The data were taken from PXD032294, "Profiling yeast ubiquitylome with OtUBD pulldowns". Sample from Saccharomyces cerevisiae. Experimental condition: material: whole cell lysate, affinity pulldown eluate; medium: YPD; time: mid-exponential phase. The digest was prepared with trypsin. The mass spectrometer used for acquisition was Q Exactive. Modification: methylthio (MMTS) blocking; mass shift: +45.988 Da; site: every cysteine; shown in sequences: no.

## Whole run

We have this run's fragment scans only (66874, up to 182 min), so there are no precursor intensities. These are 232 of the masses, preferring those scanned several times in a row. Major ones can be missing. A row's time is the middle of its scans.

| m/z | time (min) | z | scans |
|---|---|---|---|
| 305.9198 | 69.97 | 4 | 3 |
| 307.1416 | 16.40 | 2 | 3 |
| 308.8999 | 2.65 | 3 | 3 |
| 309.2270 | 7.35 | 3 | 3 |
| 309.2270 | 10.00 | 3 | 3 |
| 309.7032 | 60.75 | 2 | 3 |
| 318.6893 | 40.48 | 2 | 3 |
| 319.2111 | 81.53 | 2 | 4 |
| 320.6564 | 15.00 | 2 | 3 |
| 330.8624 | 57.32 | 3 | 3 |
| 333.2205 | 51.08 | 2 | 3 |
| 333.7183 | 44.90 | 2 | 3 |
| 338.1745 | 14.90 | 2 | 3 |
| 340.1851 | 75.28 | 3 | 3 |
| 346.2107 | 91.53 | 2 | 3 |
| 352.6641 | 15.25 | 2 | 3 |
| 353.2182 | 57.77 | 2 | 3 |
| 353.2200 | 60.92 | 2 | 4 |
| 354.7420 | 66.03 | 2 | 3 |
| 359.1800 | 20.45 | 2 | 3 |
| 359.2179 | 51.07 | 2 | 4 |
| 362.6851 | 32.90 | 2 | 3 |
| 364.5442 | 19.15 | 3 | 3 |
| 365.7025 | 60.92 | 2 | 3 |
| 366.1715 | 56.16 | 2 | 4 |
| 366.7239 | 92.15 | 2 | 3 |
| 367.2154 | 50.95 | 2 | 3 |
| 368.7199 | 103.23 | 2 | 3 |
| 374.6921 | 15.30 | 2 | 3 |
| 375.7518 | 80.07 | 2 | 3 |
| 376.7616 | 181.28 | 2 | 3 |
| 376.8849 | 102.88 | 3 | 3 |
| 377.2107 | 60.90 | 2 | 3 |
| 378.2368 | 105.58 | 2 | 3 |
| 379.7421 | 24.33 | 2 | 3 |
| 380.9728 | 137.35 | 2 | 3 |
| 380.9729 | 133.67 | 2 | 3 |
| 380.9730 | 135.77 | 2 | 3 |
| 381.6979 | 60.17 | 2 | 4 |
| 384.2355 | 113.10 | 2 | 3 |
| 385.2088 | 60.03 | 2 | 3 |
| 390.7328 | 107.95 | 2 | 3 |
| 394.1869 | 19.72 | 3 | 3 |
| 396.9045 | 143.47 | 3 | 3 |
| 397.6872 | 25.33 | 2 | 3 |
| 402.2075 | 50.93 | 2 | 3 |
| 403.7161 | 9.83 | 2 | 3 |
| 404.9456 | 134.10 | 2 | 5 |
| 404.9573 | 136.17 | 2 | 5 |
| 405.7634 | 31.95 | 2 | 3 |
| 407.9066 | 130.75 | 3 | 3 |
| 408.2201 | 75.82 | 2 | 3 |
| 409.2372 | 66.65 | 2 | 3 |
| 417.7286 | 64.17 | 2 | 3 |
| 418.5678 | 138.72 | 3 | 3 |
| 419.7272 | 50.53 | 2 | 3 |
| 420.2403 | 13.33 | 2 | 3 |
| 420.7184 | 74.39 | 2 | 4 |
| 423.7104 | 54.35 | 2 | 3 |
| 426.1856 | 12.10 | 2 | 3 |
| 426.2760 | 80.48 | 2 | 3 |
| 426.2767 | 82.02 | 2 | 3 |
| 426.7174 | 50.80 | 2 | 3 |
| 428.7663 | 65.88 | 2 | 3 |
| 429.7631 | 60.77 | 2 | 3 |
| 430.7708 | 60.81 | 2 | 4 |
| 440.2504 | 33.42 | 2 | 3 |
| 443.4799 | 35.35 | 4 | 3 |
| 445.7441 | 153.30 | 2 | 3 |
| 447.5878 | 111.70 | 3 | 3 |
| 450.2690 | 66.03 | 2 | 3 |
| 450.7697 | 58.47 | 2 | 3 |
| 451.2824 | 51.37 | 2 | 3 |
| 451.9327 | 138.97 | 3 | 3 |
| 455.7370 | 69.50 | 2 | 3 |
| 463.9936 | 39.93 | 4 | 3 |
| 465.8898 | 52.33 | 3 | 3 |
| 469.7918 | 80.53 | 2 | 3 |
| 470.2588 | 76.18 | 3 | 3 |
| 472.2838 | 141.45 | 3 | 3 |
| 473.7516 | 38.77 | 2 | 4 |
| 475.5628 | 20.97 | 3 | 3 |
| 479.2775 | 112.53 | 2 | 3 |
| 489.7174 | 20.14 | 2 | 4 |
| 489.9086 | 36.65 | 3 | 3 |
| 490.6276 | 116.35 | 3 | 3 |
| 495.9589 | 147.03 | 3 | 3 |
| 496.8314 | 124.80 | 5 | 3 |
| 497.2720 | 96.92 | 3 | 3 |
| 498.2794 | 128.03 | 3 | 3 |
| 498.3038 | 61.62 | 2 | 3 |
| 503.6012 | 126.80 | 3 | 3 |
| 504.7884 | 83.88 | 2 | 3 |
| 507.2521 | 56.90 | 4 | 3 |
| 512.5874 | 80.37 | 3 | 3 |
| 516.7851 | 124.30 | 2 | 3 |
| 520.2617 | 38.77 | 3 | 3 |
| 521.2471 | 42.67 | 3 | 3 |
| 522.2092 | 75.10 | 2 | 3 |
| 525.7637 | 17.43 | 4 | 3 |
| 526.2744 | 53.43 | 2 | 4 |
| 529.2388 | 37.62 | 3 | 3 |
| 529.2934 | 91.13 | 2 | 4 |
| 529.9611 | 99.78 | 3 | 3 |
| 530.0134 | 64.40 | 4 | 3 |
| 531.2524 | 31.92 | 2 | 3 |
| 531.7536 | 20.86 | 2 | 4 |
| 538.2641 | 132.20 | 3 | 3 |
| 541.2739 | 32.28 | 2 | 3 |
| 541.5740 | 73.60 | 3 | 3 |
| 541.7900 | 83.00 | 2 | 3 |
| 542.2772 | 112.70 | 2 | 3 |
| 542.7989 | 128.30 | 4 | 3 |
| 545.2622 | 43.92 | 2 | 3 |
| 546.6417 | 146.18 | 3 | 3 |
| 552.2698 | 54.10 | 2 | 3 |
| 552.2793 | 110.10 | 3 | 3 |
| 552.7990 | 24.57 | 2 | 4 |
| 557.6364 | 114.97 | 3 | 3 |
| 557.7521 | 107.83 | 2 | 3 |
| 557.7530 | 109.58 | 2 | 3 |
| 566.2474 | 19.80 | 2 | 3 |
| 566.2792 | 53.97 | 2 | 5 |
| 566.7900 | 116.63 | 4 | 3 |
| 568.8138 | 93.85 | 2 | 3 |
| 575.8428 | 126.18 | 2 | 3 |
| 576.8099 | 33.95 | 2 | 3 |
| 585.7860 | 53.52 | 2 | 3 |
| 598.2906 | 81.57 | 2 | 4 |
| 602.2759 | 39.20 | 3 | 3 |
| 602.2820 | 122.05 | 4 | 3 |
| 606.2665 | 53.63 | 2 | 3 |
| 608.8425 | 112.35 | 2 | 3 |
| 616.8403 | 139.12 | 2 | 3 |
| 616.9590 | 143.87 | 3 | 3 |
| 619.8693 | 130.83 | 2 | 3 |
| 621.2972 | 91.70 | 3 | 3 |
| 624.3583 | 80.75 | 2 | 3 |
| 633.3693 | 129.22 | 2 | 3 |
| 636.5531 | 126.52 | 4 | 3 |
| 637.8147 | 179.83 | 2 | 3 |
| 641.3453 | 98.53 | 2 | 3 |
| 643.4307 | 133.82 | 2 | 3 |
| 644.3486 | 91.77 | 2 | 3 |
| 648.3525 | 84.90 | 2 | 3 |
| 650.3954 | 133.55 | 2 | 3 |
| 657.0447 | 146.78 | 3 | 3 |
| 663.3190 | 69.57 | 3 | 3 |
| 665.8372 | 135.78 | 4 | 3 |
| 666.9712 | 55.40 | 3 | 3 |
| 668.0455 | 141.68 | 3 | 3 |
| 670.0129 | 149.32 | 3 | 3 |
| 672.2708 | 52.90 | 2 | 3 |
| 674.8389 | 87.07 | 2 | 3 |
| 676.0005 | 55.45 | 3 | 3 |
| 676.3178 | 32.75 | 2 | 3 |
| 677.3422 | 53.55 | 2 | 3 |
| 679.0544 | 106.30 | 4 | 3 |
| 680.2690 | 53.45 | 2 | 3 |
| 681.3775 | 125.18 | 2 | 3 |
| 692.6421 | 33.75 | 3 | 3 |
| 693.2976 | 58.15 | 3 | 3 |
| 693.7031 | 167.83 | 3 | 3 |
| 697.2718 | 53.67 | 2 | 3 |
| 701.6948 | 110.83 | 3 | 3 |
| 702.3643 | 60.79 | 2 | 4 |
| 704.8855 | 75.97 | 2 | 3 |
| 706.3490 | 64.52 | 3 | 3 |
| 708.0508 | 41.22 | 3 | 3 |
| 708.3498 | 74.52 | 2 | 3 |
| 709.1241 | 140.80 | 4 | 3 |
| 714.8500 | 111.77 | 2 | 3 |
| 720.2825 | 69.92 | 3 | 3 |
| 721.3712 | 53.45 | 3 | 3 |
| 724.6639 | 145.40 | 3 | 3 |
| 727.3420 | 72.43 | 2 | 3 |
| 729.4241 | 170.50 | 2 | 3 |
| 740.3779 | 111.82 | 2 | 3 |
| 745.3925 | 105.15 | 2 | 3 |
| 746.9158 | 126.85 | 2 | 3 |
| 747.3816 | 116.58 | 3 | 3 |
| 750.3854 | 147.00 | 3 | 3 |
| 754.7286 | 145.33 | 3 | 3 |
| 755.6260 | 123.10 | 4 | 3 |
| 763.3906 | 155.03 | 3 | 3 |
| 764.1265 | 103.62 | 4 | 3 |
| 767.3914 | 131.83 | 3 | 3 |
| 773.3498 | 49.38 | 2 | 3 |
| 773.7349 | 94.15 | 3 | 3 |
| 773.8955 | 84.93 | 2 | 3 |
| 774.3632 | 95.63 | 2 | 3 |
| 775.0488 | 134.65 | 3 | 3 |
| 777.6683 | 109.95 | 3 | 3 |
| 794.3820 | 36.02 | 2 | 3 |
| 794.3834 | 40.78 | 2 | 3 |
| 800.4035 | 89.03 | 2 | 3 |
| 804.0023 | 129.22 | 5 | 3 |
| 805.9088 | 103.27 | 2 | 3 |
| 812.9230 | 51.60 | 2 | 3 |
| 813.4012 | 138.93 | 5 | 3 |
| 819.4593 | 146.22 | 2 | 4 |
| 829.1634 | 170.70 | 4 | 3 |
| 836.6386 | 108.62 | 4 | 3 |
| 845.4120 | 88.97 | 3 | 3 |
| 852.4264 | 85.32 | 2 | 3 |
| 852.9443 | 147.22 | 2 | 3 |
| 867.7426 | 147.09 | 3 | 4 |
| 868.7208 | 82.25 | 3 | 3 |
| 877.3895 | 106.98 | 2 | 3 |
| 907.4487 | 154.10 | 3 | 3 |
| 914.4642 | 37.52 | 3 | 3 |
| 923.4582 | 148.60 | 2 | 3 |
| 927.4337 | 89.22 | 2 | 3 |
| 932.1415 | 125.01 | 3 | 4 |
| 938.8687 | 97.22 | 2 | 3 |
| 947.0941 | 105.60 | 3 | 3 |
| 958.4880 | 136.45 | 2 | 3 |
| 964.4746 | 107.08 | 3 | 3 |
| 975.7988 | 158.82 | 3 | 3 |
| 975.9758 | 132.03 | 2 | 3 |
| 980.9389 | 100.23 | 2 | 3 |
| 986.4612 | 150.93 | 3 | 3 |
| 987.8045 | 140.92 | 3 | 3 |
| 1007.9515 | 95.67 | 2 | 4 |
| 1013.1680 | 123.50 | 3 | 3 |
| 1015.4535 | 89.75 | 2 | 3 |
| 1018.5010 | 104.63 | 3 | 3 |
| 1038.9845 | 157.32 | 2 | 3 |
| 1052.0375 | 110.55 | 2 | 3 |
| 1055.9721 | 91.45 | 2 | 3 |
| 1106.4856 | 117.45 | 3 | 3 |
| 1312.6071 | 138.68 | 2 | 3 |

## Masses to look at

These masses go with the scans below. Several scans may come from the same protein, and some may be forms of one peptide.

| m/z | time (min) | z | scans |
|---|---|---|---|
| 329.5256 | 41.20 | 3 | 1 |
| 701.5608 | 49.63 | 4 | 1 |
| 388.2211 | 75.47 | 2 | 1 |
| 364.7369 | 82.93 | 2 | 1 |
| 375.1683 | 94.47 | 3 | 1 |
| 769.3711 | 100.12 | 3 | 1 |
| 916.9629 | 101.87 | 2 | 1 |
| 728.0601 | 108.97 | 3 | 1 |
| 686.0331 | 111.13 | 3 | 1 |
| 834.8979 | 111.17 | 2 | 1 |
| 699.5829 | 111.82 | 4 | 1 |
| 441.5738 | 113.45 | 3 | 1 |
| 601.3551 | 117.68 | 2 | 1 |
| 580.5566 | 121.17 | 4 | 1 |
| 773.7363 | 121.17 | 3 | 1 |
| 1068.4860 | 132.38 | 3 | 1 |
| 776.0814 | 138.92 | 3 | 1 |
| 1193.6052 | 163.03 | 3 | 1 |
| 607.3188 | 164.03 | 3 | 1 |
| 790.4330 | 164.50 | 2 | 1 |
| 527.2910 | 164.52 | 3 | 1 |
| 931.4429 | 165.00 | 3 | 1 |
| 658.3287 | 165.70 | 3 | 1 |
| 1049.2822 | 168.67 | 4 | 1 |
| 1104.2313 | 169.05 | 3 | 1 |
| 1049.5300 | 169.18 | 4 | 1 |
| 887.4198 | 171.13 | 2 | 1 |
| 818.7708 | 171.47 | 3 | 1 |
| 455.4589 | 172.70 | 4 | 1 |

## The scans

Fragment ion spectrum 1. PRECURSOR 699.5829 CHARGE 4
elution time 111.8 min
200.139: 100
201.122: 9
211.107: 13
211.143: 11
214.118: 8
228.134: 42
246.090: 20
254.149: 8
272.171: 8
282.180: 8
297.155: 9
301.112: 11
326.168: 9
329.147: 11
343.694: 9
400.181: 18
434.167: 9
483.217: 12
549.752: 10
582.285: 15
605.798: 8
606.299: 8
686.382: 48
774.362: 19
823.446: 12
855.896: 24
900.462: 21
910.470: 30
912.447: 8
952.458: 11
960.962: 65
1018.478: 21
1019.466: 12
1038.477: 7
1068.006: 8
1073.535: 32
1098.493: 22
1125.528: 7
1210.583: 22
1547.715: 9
Best match: NLSTMNVDPLYSSYHYSHPTLAER, 99%
Assignments: a2 = 200.139, internal-LS = 201.122, b2-NH3 = 211.107, internal-PL = 211.143, internal-NV = 214.118, b2 = 228.134, internal-MN = 246.090, b3-H2O = 297.155, internal-DPL = 326.168, internal-NVD = 329.147, y6^2 = 343.694, internal-STMN = 434.167, y10^2 = 605.798, y10^2 13C = 606.299, y6 = 686.382, y13^2 = 774.362, y7 = 823.446, y14^2 = 855.896, y8 = 910.470, y15^2 = 912.447, y16-NH3^2 = 952.458, y16^2 = 960.962, y17^2 = 1018.478, y18^2 = 1068.006, y9 = 1073.535, y10 = 1210.583, y13 = 1547.715

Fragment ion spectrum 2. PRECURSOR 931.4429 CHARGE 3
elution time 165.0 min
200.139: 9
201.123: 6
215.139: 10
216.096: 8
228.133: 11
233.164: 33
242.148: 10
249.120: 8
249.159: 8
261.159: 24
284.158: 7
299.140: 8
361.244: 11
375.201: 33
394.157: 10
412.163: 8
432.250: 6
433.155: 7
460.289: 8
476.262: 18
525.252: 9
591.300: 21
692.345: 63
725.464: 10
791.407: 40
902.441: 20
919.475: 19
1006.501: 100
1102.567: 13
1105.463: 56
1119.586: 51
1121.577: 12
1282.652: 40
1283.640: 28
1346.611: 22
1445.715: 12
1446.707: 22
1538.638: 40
Best match: FLNIDDEEELQYYLSQVTDDTLK with an M+1 precursor, 99%
Assignments: internal-LN-CO = 200.139, internal-LS = 201.123, internal-TL = 215.139, internal-SQ = 216.096, internal-LN = 228.133, a2 = 233.164, internal-LQ = 242.148, b2 = 261.159, y3 = 361.244, b3 = 375.201, internal-TDDT = 433.155, y4 = 476.262, y5 = 591.300, y6 = 692.345, y7 = 791.407, y8-NH3 = 902.441, y8 = 919.475, y9 = 1006.501, y10-NH3 = 1102.567, b9 = 1105.463, y10 = 1119.586, y11 = 1282.652, b11 = 1346.611, y12 = 1445.715, y12 13C = 1446.707

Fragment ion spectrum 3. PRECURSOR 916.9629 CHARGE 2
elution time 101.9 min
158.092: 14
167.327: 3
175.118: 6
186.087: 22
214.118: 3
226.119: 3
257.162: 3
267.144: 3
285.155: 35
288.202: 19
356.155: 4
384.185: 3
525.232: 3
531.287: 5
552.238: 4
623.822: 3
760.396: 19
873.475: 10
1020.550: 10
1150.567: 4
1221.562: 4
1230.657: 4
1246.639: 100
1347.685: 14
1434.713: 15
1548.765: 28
Best match: NAVNSTPEFLTQQDIR, 99%
Assignments: a2 = 158.092, y1 = 175.118, b2 = 186.087, internal-VN = 214.118, a3 = 257.162, b3-H2O = 267.144, b3 = 285.155, y2 = 288.202, y4 = 531.287, y10^2 = 623.822, y6 = 760.396, y7 = 873.475, y8 = 1020.550, y10 = 1246.639, y11 = 1347.685, y12 = 1434.713, y13 = 1548.765

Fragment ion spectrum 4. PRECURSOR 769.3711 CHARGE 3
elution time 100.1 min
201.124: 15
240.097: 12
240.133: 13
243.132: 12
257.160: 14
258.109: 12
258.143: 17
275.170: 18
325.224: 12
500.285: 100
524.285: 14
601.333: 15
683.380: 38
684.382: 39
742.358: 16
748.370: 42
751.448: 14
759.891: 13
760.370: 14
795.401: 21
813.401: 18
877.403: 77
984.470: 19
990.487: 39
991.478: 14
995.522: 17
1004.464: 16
Best match: IKDYTFSEQGFIEM(+15.99)TPQQK, 90%
Assignments: internal-EQ-H2O = 240.097, internal-IE = 243.132, y2-H2O = 257.160, internal-EQ = 258.109, y2-NH3 = 258.143, y2 = 275.170, y4 = 500.285, y5 = 601.333, y6 = 748.370, y7 = 877.403, b8 = 984.470, y8 = 990.487

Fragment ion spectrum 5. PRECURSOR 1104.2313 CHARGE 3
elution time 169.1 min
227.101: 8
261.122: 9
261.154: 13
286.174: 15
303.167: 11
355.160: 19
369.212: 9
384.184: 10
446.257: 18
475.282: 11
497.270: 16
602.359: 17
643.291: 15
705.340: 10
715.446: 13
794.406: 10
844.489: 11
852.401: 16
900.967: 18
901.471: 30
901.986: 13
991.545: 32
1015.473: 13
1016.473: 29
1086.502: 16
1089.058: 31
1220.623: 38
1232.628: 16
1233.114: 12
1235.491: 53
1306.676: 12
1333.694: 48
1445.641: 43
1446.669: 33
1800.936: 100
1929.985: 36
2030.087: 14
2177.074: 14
Best match: LATTGAADFSSLFVEPEQILNDFELRPTTK, 90%
Assignments: internal-EP = 227.101, b3 = 286.174, internal-PEQ = 355.160, b4-H2O = 369.212, y4 = 446.257, b6-H2O = 497.270, y5 = 602.359, y6 = 715.446, y7 = 844.489, y15^2 = 900.967, y15^2 13C = 901.471, y8 = 991.545, y10 = 1220.623, y11 = 1333.694, y15 = 1800.936, y16 = 1929.985
Likely co-fragmented peptide: LDEDGLPYIGTYVEEGDPICAYFDDTLNK (3+, m/z 1104.49): y2 = 261.154, y4 = 475.282, b6 = 643.291, y6 = 705.340, y7 = 852.401, y9 = 1086.502, y10 = 1235.491, y12 = 1445.641

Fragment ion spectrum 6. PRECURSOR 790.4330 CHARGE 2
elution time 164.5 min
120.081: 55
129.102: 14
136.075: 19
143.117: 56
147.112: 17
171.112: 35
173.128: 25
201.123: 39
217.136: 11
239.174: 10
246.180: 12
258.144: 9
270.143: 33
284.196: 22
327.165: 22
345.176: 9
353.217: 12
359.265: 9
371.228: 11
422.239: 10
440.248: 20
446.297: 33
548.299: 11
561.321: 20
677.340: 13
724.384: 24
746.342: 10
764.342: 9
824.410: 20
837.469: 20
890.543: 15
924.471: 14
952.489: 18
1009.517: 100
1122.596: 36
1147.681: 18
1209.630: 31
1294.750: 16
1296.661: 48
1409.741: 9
Best match: GIISSLGDLYDSLVK, 99%
Assignments: y1-H2O = 129.102, immonium Y = 136.075, a2 = 143.117, y1 = 147.112, b2 = 171.112, internal-IS-CO = 173.128, internal-IS = 201.123, y2 = 246.180, internal-SLG = 258.144, b3 = 284.196, internal-SSLG = 345.176, b4-H2O = 353.217, y3 = 359.265, b4 = 371.228, b5-H2O = 440.248, y4 = 446.297, y5 = 561.321, y6 = 724.384, y7 = 837.469, y8 = 952.489, y9 = 1009.517, y10 = 1122.596, y11 = 1209.630, y12 = 1296.661, y13 = 1409.741

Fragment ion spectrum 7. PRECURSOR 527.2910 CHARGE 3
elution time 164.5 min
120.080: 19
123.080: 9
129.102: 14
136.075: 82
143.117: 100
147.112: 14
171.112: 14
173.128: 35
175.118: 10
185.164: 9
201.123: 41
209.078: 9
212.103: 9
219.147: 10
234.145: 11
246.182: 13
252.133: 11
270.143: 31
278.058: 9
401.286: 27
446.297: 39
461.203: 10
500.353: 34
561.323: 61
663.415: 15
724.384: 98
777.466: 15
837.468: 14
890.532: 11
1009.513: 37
The same neutral mass as scan 6, at another charge and at about the same time. Shared peaks include scan 6's b2, y1, y2, y4, y5, y6, y7 and y9.
Best match: GIISSLGDLYDSLVK, 99%
Assignments: y1-H2O = 129.102, immonium Y = 136.075, a2 = 143.117, y1 = 147.112, b2 = 171.112, internal-IS-CO = 173.128, internal-IS = 201.123, y2 = 246.182, y4 = 446.297, y5 = 561.323, y6 = 724.384, y7 = 837.468, y9 = 1009.513

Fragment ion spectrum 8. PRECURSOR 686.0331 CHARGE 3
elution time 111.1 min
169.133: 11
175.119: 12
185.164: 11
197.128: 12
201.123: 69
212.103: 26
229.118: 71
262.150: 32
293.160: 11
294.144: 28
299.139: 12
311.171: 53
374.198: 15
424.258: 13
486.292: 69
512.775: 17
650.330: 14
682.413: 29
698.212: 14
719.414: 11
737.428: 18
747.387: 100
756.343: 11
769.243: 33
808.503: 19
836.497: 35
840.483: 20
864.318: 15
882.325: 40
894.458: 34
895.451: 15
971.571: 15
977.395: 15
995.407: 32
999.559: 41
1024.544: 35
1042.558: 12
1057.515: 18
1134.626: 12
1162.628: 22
Best match: IPRPVSSVYYFPSDTSIK, 90%
Assignments: b3-H2O^2 = 175.119, y7^2 = 374.198, y6 = 650.330, b7-H2O = 719.414, b7 = 737.428, y7 = 747.387, a8 = 808.503, b8 = 836.497, y8 = 894.458, a9 = 971.571, b9 = 999.559, y9 = 1057.515, a10 = 1134.626, b10 = 1162.628

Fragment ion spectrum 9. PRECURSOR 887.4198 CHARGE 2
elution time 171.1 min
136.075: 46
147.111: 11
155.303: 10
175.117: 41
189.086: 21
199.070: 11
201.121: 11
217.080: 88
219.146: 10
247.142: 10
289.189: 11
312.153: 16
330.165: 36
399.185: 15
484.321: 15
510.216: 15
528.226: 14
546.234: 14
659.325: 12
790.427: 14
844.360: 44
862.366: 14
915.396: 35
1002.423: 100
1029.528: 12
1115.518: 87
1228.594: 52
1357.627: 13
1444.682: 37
Best match: SELSEILSAFEFMDR, 99%
Assignments: y1 = 175.117, a2 = 189.086, b2-H2O = 199.070, internal-LS = 201.121, b2 = 217.080, b3-H2O = 312.153, b3 = 330.165, b4-H2O = 399.185, b5-H2O = 528.226, b5 = 546.234, b6 = 659.325, y6 = 844.360, y7 = 915.396, y8 = 1002.423, y9 = 1115.518, y10 = 1228.594, y11 = 1357.627, y12 = 1444.682

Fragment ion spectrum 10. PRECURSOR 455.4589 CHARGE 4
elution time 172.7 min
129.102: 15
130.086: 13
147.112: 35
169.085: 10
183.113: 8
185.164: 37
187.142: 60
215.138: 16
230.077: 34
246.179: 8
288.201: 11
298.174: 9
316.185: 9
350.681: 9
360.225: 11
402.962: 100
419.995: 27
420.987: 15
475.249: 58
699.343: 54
Best match: no reliable match

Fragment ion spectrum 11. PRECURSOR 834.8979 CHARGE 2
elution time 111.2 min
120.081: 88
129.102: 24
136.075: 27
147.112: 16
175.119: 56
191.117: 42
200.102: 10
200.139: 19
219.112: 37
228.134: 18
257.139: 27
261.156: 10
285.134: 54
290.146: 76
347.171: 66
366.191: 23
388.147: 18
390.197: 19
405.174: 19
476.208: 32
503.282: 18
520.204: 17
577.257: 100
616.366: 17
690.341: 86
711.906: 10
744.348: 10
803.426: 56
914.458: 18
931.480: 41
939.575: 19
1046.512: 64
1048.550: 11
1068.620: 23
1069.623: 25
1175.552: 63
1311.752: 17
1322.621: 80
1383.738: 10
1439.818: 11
Best match: FAQFEDQLITADDR, 99%
Assignments: immonium F = 120.081, y1 = 175.119, a2 = 191.117, internal-AQ = 200.102, b2 = 219.112, y2 = 290.146, b3 = 347.171, y3-NH3 = 388.147, y3 = 405.174, y4 = 476.208, internal-QFED = 520.204, y5 = 577.257, y6 = 690.341, y7 = 803.426, y8-NH3 = 914.458, y8 = 931.480, y9 = 1046.512, y10 = 1175.552, y11 = 1322.621

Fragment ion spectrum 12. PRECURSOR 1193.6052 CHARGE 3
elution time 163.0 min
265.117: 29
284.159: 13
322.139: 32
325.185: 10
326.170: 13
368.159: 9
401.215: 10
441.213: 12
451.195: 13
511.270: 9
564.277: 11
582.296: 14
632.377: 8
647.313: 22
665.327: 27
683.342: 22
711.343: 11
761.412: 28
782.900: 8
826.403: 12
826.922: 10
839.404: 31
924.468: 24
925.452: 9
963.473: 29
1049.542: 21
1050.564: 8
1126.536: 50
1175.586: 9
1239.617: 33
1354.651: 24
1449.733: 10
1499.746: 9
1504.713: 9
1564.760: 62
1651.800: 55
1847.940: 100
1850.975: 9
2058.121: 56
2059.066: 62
Best match: TYGFLTPNLWAEQPLPVSPLDIYSDEASAQKK, 90%
Assignments: b2 = 265.117, internal-PVS = 284.159, b3 = 322.139, internal-PNL = 325.185, internal-PLD = 326.170, internal-YGF = 368.159, b4-H2O = 451.195, b5-H2O = 564.277, b5 = 582.296, y6 = 632.377, b6-H2O = 665.327, b6 = 683.342, internal-PNLWAE = 711.343, y7 = 761.412, y14^2 = 782.900, y15^2 = 826.403, y17^2 = 924.468, y9 = 963.473, y10 = 1126.536, b10-H2O = 1175.586, y11 = 1239.617, y12 = 1354.651, y13-H2O = 1449.733, b13-NH3 = 1504.713, y14 = 1564.760, y15 = 1651.800, y17 = 1847.940

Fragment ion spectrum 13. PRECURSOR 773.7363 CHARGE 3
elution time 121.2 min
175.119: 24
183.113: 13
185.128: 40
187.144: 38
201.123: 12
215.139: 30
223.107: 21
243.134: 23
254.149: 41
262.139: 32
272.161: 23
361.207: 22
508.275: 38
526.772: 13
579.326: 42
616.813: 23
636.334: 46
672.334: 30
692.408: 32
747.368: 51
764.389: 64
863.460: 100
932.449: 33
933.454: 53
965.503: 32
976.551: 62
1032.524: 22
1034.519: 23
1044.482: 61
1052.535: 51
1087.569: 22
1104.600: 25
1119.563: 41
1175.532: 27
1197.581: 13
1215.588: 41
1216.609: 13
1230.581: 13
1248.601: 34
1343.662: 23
Best match: KAEHIISGESYQLVQQFVDK, 99%
Assignments: b2-NH3 = 183.113, internal-IS = 201.123, y2 = 262.139, y3 = 361.207, y4 = 508.275, b10^2 = 526.772, b5 = 579.326, y5 = 636.334, b12^2 = 672.334, b6 = 692.408, y6-NH3 = 747.368, y6 = 764.389, y7 = 863.460, b9 = 965.503, y8 = 976.551, b10-H2O = 1034.519, b10 = 1052.535, y9-NH3 = 1087.569, y9 = 1104.600, b11-H2O = 1197.581, b11 = 1215.588, b12 = 1343.662

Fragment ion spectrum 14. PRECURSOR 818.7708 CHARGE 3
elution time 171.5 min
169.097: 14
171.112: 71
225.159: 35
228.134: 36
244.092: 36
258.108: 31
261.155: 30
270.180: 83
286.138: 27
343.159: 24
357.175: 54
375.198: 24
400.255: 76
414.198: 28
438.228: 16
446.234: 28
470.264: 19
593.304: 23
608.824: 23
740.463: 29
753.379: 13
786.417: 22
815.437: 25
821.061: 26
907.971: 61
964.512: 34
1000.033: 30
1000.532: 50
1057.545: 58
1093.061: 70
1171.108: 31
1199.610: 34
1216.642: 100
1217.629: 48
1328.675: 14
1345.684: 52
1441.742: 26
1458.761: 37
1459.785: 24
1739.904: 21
Best match: IGVADAINELLEPIRQEFANNK, 99%
Assignments: b2 = 171.112, internal-IN = 228.134, internal-NE = 244.092, internal-QE = 258.108, y2 = 261.155, b3 = 270.180, internal-VAD = 286.138, internal-GVAD = 343.159, internal-INE = 357.175, y3 = 375.198, internal-DAIN = 414.198, y4 = 446.234, y5 = 593.304, y10^2 = 608.824, y15^2 = 907.971, y16^2 = 964.512, y17^2 = 1000.033, y17^2 13C = 1000.532, y18^2 = 1057.545, y19^2 = 1093.061, y21^2 = 1171.108, y10-NH3 = 1199.610, y10 = 1216.642, y11 = 1345.684, y12-NH3 = 1441.742, y12 = 1458.761

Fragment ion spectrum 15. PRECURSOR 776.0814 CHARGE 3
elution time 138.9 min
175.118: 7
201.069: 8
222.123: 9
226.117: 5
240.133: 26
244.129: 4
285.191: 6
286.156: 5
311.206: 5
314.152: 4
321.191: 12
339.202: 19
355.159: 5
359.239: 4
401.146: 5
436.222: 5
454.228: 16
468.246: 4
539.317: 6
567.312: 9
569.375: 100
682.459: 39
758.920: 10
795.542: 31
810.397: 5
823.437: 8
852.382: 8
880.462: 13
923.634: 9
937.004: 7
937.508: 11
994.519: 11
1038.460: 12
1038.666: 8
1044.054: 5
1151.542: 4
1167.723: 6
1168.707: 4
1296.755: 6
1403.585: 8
Best match: (-17.03)-QKVDLNEGYEEDKLLPLALR, 99%
Assignments: y1 = 175.118, b2-H2O = 222.123, b2 = 240.133, internal-DK = 244.129, y5^2 = 285.191, a3 = 311.206, b3-H2O = 321.191, b3 = 339.202, y3 = 359.239, b4-H2O = 436.222, b4 = 454.228, a5 = 539.317, b5 = 567.312, y5 = 569.375, y6 = 682.459, y13^2 = 758.920, y7 = 795.542, b7 = 810.397, y14^2 = 823.437, y15^2 = 880.462, y8 = 923.634, y16^2 = 937.004, y16^2 13C = 937.508, y17^2 = 994.519, y9 = 1038.666, y18^2 = 1044.054, y11 = 1296.755, b12 = 1403.585

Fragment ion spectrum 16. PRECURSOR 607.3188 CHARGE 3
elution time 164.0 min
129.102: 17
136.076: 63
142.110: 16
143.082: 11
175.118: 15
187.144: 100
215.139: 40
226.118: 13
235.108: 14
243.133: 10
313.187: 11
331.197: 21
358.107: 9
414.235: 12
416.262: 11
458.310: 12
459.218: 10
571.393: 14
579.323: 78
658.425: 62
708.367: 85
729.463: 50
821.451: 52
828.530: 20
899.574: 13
Best match: TLAQVEDELLEYIQR, 99%
Assignments: immonium Y = 136.076, y1 = 175.118, a2 = 187.144, b2 = 215.139, internal-EL = 243.133, internal-LAQ = 313.187, b4 = 414.235, y3 = 416.262, y4 = 579.323, y5 = 708.367, y6 = 821.451

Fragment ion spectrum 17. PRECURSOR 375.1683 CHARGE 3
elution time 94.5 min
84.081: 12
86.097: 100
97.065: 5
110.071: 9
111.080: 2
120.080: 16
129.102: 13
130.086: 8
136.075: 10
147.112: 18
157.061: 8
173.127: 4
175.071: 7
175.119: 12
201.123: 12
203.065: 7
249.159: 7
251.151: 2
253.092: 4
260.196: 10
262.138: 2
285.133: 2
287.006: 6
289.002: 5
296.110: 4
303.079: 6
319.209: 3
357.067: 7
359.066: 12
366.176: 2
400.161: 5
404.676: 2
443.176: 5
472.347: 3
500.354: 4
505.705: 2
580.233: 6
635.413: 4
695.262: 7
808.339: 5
Best match: ISDLDHFCK, 99%
Assignments: immonium K-NH3 = 84.081, immonium L/I = 86.097, immonium H = 110.071, immonium F = 120.080, y1-H2O = 129.102, y1-NH3 = 130.086, y1 = 147.112, a2 = 173.127, internal-SD-CO = 175.071, b2 = 201.123, internal-SD = 203.065, internal-DH = 253.092, internal-HF = 285.133, y2 = 296.110, internal-LDH = 366.176, internal-DHF = 400.161, y6^2 = 404.676, y3 = 443.176, y8^2 = 505.705, y4 = 580.233, y5 = 695.262, y6 = 808.339

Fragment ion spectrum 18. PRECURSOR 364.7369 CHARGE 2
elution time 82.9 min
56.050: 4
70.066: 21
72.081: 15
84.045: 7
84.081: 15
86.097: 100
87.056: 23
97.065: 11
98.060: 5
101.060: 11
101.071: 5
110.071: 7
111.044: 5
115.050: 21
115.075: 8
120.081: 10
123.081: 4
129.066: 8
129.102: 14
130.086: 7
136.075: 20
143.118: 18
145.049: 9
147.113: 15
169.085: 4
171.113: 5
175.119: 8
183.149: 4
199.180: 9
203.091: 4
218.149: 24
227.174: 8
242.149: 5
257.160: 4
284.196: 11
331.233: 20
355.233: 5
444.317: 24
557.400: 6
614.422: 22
Best match: (+43.01)-AGIIIAK, 85%; or something else, 15%
Assignments: immonium K-NH3 = 84.081, immonium L/I = 86.097, a1 = 87.056, b1 = 115.050, y1-H2O = 129.102, y1-NH3 = 130.086, internal-GI-CO = 143.118, y1 = 147.113, internal-GI = 171.113, internal-II-CO = 199.180, y2 = 218.149, internal-II = 227.174, a3 = 257.160, internal-GII = 284.196, y3 = 331.233, y4 = 444.317, y5 = 557.400, y6 = 614.422

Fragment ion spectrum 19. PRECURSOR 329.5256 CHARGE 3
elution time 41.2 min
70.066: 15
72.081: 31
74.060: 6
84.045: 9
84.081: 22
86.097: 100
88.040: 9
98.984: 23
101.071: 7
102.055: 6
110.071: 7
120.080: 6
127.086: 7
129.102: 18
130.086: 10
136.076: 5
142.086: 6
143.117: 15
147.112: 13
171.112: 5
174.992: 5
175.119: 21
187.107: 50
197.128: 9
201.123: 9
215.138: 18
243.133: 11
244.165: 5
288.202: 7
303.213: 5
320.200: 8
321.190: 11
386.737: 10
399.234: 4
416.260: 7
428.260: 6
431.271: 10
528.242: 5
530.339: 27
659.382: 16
Best match: DVLEVQKR, 99%
Assignments: immonium V = 72.081, immonium E-H2O = 84.045, immonium K-NH3 = 84.081, immonium L/I = 86.097, a1 = 88.040, immonium Q = 101.071, immonium E = 102.055, y1 = 175.119, a2 = 187.107, internal-LE-CO = 215.138, internal-LE = 243.133, y2 = 303.213, y5-H2O^2 = 321.190, y6^2 = 386.737, y3 = 431.271, y4 = 530.339, y5 = 659.382

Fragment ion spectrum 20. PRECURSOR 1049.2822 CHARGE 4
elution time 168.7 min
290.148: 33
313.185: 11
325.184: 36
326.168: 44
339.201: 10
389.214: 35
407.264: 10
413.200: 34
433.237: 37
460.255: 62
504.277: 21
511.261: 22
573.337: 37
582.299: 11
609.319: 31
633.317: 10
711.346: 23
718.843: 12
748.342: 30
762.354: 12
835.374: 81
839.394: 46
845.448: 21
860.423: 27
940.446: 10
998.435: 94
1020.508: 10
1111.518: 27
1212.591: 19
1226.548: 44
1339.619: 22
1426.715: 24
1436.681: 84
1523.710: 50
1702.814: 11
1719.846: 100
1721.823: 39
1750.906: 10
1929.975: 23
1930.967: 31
Best match: AAFVAIGNTYGFLTPNLWAEQPLPVSPLDIYSDEASAQK, 99%
Assignments: b3 = 290.148, internal-PNL = 325.184, internal-PLD = 326.168, internal-QPL = 339.201, b4 = 389.214, internal-PLPV = 407.264, internal-SPLD = 413.200, y4 = 433.237, b5 = 460.255, y5 = 504.277, internal-PNLW = 511.261, b6 = 573.337, internal-PNLWA = 582.299, internal-PVSPLD = 609.319, y6 = 633.317, internal-PNLWAE = 711.346, y13^2 = 718.843, y7 = 748.342, y14^2 = 762.354, y8 = 835.374, b9 = 845.448, y16^2 = 860.423, y9 = 998.435, y19-H2O^2 = 1020.508, y10 = 1111.518, b12 = 1212.591, y11 = 1226.548, y12 = 1339.619, b14 = 1426.715, y13 = 1436.681, y14 = 1523.710, y16-NH3 = 1702.814, y16 = 1719.846, b17 = 1750.906, y18 = 1929.975, y18 13C = 1930.967

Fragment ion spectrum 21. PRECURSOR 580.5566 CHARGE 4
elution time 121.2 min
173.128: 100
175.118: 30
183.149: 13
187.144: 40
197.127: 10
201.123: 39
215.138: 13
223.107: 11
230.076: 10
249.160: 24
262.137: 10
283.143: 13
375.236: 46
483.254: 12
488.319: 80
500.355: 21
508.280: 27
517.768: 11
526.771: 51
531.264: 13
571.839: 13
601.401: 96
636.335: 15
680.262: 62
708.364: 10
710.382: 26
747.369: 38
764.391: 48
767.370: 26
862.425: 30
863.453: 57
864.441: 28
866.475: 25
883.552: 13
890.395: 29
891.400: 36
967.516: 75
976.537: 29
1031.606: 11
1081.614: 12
The same neutral mass as scan 13, at another charge and at about the same time. Recurring here: scan 13's b10^2, y2, y4, y5, y6, y7 and y8.
Best match: KAEHIISGESYQLVQQFVDK, 90%
Assignments: y2 = 262.137, b9^2 = 483.254, y4 = 508.280, b10-H2O^2 = 517.768, b10^2 = 526.771, y5 = 636.335, y6-NH3 = 747.369, y6 = 764.391, y15-NH3^2 = 862.425, y7 = 863.453, y8 = 976.537

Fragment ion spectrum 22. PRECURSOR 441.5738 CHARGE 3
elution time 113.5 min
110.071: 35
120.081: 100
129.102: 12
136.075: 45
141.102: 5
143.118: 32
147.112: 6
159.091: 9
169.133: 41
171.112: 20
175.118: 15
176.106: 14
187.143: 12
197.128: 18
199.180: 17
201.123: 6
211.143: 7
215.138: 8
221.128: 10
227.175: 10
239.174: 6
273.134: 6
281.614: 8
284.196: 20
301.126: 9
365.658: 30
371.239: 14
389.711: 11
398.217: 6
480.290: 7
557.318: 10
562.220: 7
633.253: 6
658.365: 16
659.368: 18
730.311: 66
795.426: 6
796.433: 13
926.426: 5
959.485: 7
Best match: GLLLPVPAHCTR, 99%
Assignments: immonium H = 110.071, a2 = 143.118, b2 = 171.112, y1 = 175.118, y4^2 = 281.614, b3 = 284.196, y6^2 = 365.658, y4 = 562.220, y5 = 633.253, y6 = 730.311, y8 = 926.426

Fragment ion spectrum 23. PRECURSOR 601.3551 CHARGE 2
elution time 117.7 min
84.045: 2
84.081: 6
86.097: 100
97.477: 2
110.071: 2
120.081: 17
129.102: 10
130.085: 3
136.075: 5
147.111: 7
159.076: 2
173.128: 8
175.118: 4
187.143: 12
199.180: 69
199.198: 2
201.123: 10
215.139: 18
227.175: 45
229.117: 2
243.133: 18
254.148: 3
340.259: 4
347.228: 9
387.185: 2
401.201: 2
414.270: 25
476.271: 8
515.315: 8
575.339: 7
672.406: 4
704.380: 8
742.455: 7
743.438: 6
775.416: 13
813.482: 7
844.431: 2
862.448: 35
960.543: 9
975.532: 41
Best match: LLLSAEVESLK, 99%
Assignments: immonium E-H2O = 84.045, immonium K-NH3 = 84.081, immonium L/I = 86.097, y1-H2O = 129.102, y1-NH3 = 130.085, y1 = 147.111, internal-SA = 159.076, internal-LS-CO = 173.128, a2 = 199.180, internal-LS = 201.123, b2 = 227.175, internal-EV = 229.117, b3 = 340.259, y3 = 347.228, internal-SAEV = 387.185, internal-LSAE = 401.201, y4 = 476.271, y5 = 575.339, y6 = 704.380, y7 = 775.416, y8-H2O = 844.431, y8 = 862.448, y9 = 975.532

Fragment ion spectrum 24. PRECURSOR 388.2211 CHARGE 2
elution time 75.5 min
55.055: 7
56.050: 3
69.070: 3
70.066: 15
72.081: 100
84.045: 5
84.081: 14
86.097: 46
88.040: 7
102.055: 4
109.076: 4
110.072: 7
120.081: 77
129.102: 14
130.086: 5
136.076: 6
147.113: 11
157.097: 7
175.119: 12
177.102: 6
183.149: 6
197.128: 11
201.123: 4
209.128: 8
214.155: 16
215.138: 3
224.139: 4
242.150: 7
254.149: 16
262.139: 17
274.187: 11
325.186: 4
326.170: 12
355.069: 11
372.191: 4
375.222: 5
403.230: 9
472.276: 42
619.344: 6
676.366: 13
Best match: VGFPLDK, 99%
Assignments: immonium P = 70.066, immonium V = 72.081, immonium K-NH3 = 84.081, immonium L/I = 86.097, immonium D = 88.040, immonium F = 120.081, a2 = 129.102, y1-NH3 = 130.086, y1 = 147.113, b2 = 157.097, y2 = 262.139, internal-PLD = 326.170, y3 = 375.222, y4 = 472.276, y5 = 619.344, y6 = 676.366

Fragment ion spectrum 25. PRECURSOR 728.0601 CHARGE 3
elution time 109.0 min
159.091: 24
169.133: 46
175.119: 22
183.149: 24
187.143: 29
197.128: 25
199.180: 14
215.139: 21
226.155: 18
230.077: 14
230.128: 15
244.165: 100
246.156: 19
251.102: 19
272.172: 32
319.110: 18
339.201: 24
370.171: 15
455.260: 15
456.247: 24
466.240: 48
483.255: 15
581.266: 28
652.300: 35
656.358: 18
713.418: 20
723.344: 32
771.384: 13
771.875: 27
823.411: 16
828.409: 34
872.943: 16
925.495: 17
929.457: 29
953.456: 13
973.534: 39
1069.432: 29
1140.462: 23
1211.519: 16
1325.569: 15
Best match: ITPVTGDKVVELTGDSLPDPK with an M+1 precursor, 90%
Assignments: a2 = 187.143, b2-H2O = 197.128, b2 = 215.139, y2-H2O = 226.155, y2 = 244.165, y4 = 456.247, y6 = 656.358, y7 = 771.384, y8 = 828.409, y9 = 929.457

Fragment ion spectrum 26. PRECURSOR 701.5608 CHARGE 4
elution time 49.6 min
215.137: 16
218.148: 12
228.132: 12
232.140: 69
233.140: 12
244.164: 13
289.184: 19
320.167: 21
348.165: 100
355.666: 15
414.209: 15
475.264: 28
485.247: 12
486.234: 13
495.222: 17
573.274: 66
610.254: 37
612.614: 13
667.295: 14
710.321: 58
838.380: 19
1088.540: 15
Best match: (-17.03)-QVHFDGEGDDRVDQQQQQHSSSHR, 90%
Assignments: a3 = 320.167, b3 = 348.165, y6^2 = 355.666, y4 = 486.234, b4 = 495.222, y5 = 573.274, b5 = 610.254, y15^3 = 612.614, y11-NH3^2 = 667.295, y6 = 710.321, y7 = 838.380

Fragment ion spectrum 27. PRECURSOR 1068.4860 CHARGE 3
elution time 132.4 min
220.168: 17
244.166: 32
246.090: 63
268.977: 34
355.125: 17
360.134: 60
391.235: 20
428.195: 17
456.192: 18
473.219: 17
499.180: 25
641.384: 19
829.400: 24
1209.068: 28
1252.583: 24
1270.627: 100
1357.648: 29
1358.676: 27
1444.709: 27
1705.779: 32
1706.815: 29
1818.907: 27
Best match: NMGGLLDSPDGNDVLSSSSSPTSSAGELHFPK, 90%
Assignments: y2 = 244.166, b2 = 246.090, b4 = 360.134, y3 = 391.235, b5-NH3 = 456.192, b5 = 473.219, internal-PDGND = 499.180, y5 = 641.384, y12 = 1270.627, y14 = 1444.709, y18 = 1818.907

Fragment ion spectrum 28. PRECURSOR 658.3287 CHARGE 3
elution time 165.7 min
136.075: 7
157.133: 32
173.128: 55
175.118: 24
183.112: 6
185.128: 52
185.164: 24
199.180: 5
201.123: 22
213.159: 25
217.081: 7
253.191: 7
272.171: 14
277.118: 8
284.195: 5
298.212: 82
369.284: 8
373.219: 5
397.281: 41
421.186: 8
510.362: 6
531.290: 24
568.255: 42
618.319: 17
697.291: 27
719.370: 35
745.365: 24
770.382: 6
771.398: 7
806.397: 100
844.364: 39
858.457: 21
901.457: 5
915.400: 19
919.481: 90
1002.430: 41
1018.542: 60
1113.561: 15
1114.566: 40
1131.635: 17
Compared with scan 9, the neutral mass is about 199.14 Da heavier. Shared peaks include scan 9's y1, y6, y7 and y8. Moved by the same mass: scan 9's b5 to 745.365 (b7 here), b6 to 858.457 (b8 here).
Best match: AKSELSEILSAFEFMDR, 99%
Assignments: y1 = 175.118, b2-NH3 = 183.112, y3 = 421.186, y4 = 568.255, y5 = 697.291, b7 = 745.365, y13-H2O^2 = 770.382, y6 = 844.364, b8 = 858.457, y7 = 915.400, y8 = 1002.430

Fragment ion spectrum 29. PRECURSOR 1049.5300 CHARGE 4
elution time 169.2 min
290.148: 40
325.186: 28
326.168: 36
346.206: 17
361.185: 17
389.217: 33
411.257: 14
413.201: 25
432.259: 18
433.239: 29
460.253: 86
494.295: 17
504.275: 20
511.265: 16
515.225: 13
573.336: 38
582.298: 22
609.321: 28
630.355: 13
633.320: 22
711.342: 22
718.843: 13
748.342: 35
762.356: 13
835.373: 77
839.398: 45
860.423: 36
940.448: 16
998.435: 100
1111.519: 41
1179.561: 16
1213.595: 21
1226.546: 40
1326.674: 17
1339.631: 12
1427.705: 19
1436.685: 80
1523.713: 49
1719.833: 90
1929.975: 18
Relative to scan 20, this peptide measures about 0.99 Da heavier. Recurring here: that scan's y12, y13, y13^2, y14, y14^2, y16, y16^2 and y18. Shifted by that mass: scan 20's b14 to 1427.705.
Best match: AAFVAIGN(+0.98)TYGFLTPNLWAEQPLPVSPLDIYSDEASAQK, 90%
Assignments: b3 = 290.148, internal-PNL = 325.186, internal-PLD = 326.168, y3 = 346.206, b4 = 389.217, internal-SPLD = 413.201, a5 = 432.259, y4 = 433.239, b5 = 460.253, internal-PLPVS = 494.295, y5 = 504.275, internal-PNLW = 511.265, internal-WAEQ = 515.225, b6 = 573.336, internal-PNLWA = 582.298, internal-PVSPLD = 609.321, b7 = 630.355, y6 = 633.320, internal-PNLWAE = 711.342, y13^2 = 718.843, y7 = 748.342, y14^2 = 762.356, y8 = 835.373, y16^2 = 860.423, y9 = 998.435, y10 = 1111.519, y11 = 1226.546, b13 = 1326.674, y12 = 1339.631, b14 = 1427.705, y13 = 1436.685, y14 = 1523.713, y16 = 1719.833, y18 = 1929.975

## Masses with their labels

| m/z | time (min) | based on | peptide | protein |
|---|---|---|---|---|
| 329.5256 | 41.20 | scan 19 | DVLEVQKR | TYS1 |
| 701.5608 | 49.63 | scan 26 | (-17.03)-QVHFDGEGDDRVDQQQQQHSSSHR | SSL1 |
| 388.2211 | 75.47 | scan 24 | VGFPLDK | STE24 |
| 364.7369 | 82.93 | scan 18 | (+43.01)-AGIIIAK | RPS2 |
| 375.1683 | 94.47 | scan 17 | ISDLDHFCK | SLH1 |
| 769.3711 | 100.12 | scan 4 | IKDYTFSEQGFIEM(+15.99)TPQQK | SLH1 |
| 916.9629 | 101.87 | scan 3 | NAVNSTPEFLTQQDIR | SLH1 |
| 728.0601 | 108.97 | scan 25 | ITPVTGDKVVELTGDSLPDPK with an M+1 precursor | SLH1 |
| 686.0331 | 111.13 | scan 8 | IPRPVSSVYYFPSDTSIK | AFG1 |
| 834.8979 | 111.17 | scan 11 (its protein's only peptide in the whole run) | FAQFEDQLITADDR | KOG1 (rests on one peptide) |
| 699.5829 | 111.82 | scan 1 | NLSTMNVDPLYSSYHYSHPTLAER | STE24 |
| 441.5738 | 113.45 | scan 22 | GLLLPVPAHCTR | SSL1 |
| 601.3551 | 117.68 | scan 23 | LLLSAEVESLK | EMW1 |
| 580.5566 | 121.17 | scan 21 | KAEHIISGESYQLVQQFVDK | EMW1 |
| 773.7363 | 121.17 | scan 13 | KAEHIISGESYQLVQQFVDK | EMW1 |
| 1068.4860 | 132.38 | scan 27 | NMGGLLDSPDGNDVLSSSSSPTSSAGELHFPK | APM4 |
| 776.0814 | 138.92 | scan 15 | (-17.03)-QKVDLNEGYEEDKLLPLALR | EMW1 |
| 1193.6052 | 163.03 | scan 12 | TYGFLTPNLWAEQPLPVSPLDIYSDEASAQKK | RPS2 |
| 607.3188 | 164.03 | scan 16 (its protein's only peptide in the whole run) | TLAQVEDELLEYIQR | REX2 (rests on one peptide) |
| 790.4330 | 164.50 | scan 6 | GIISSLGDLYDSLVK | AFG1 |
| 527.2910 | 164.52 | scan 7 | GIISSLGDLYDSLVK | AFG1 |
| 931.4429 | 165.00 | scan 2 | FLNIDDEEELQYYLSQVTDDTLK with an M+1 precursor | SLH1 |
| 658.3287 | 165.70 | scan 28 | AKSELSEILSAFEFMDR | DLD3 |
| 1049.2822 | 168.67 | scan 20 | AAFVAIGNTYGFLTPNLWAEQPLPVSPLDIYSDEASAQK | RPS2 |
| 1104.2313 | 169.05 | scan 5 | LATTGAADFSSLFVEPEQILNDFELRPTTK | AFG1 |
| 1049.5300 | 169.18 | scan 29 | AAFVAIGN(+0.98)TYGFLTPNLWAEQPLPVSPLDIYSDEASAQK | RPS2 |
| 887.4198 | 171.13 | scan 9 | SELSEILSAFEFMDR | DLD3 |
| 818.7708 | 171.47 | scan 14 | IGVADAINELLEPIRQEFANNK | TYS1 |
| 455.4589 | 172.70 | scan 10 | unknown | - |

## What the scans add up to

- Scans 1 and 24: 2 peptides of CAAX prenyl protease 1 (STE24, P47154). These scans cover residues 243-249 and 417-440 of its 453 residues.
- Scans 2, 3, 4, 17 and 25: 5 peptides of RQC trigger complex helicase SLH1 (SLH1, P53327). These scans cover residues 173-188, 272-280, 1209-1229, 1402-1424 and 1793-1811 of its 1967 residues.
- Scans 5, 6, 7 and 8: 3 peptides of Protein AFG1 (AFG1, P32317). These scans cover residues 57-71, 280-297 and 420-449 of its 509 residues.
- Scans 9 and 28: 2 peptides of D-2-hydroxyglutarate--pyruvate transhydrogenase DLD3 (DLD3, P39976). These scans cover residues 267-283 of its 496 residues.
- Scans 12, 18, 20 and 29: 3 peptides of Small ribosomal subunit protein uS5 (RPS2, P25443). These scans cover residues 127-133 and 213-252 of its 254 residues.
- Scans 13, 15, 21 and 23: 3 peptides of Essential for maintenance of the cell wall protein 1 (EMW1, P42842). These scans cover residues 9-19, 30-49 and 358-377 of its 904 residues.
- Scans 14 and 19: 2 peptides of Tyrosine--tRNA ligase, cytoplasmic (TYS1, P36421). These scans cover residues 31-38 and 324-345 of its 394 residues.
- Scans 22 and 26: 2 peptides of General transcription and DNA repair factor IIH subunit SSL1 (SSL1, Q04673). These scans cover residues 25-48 and 219-230 of its 461 residues.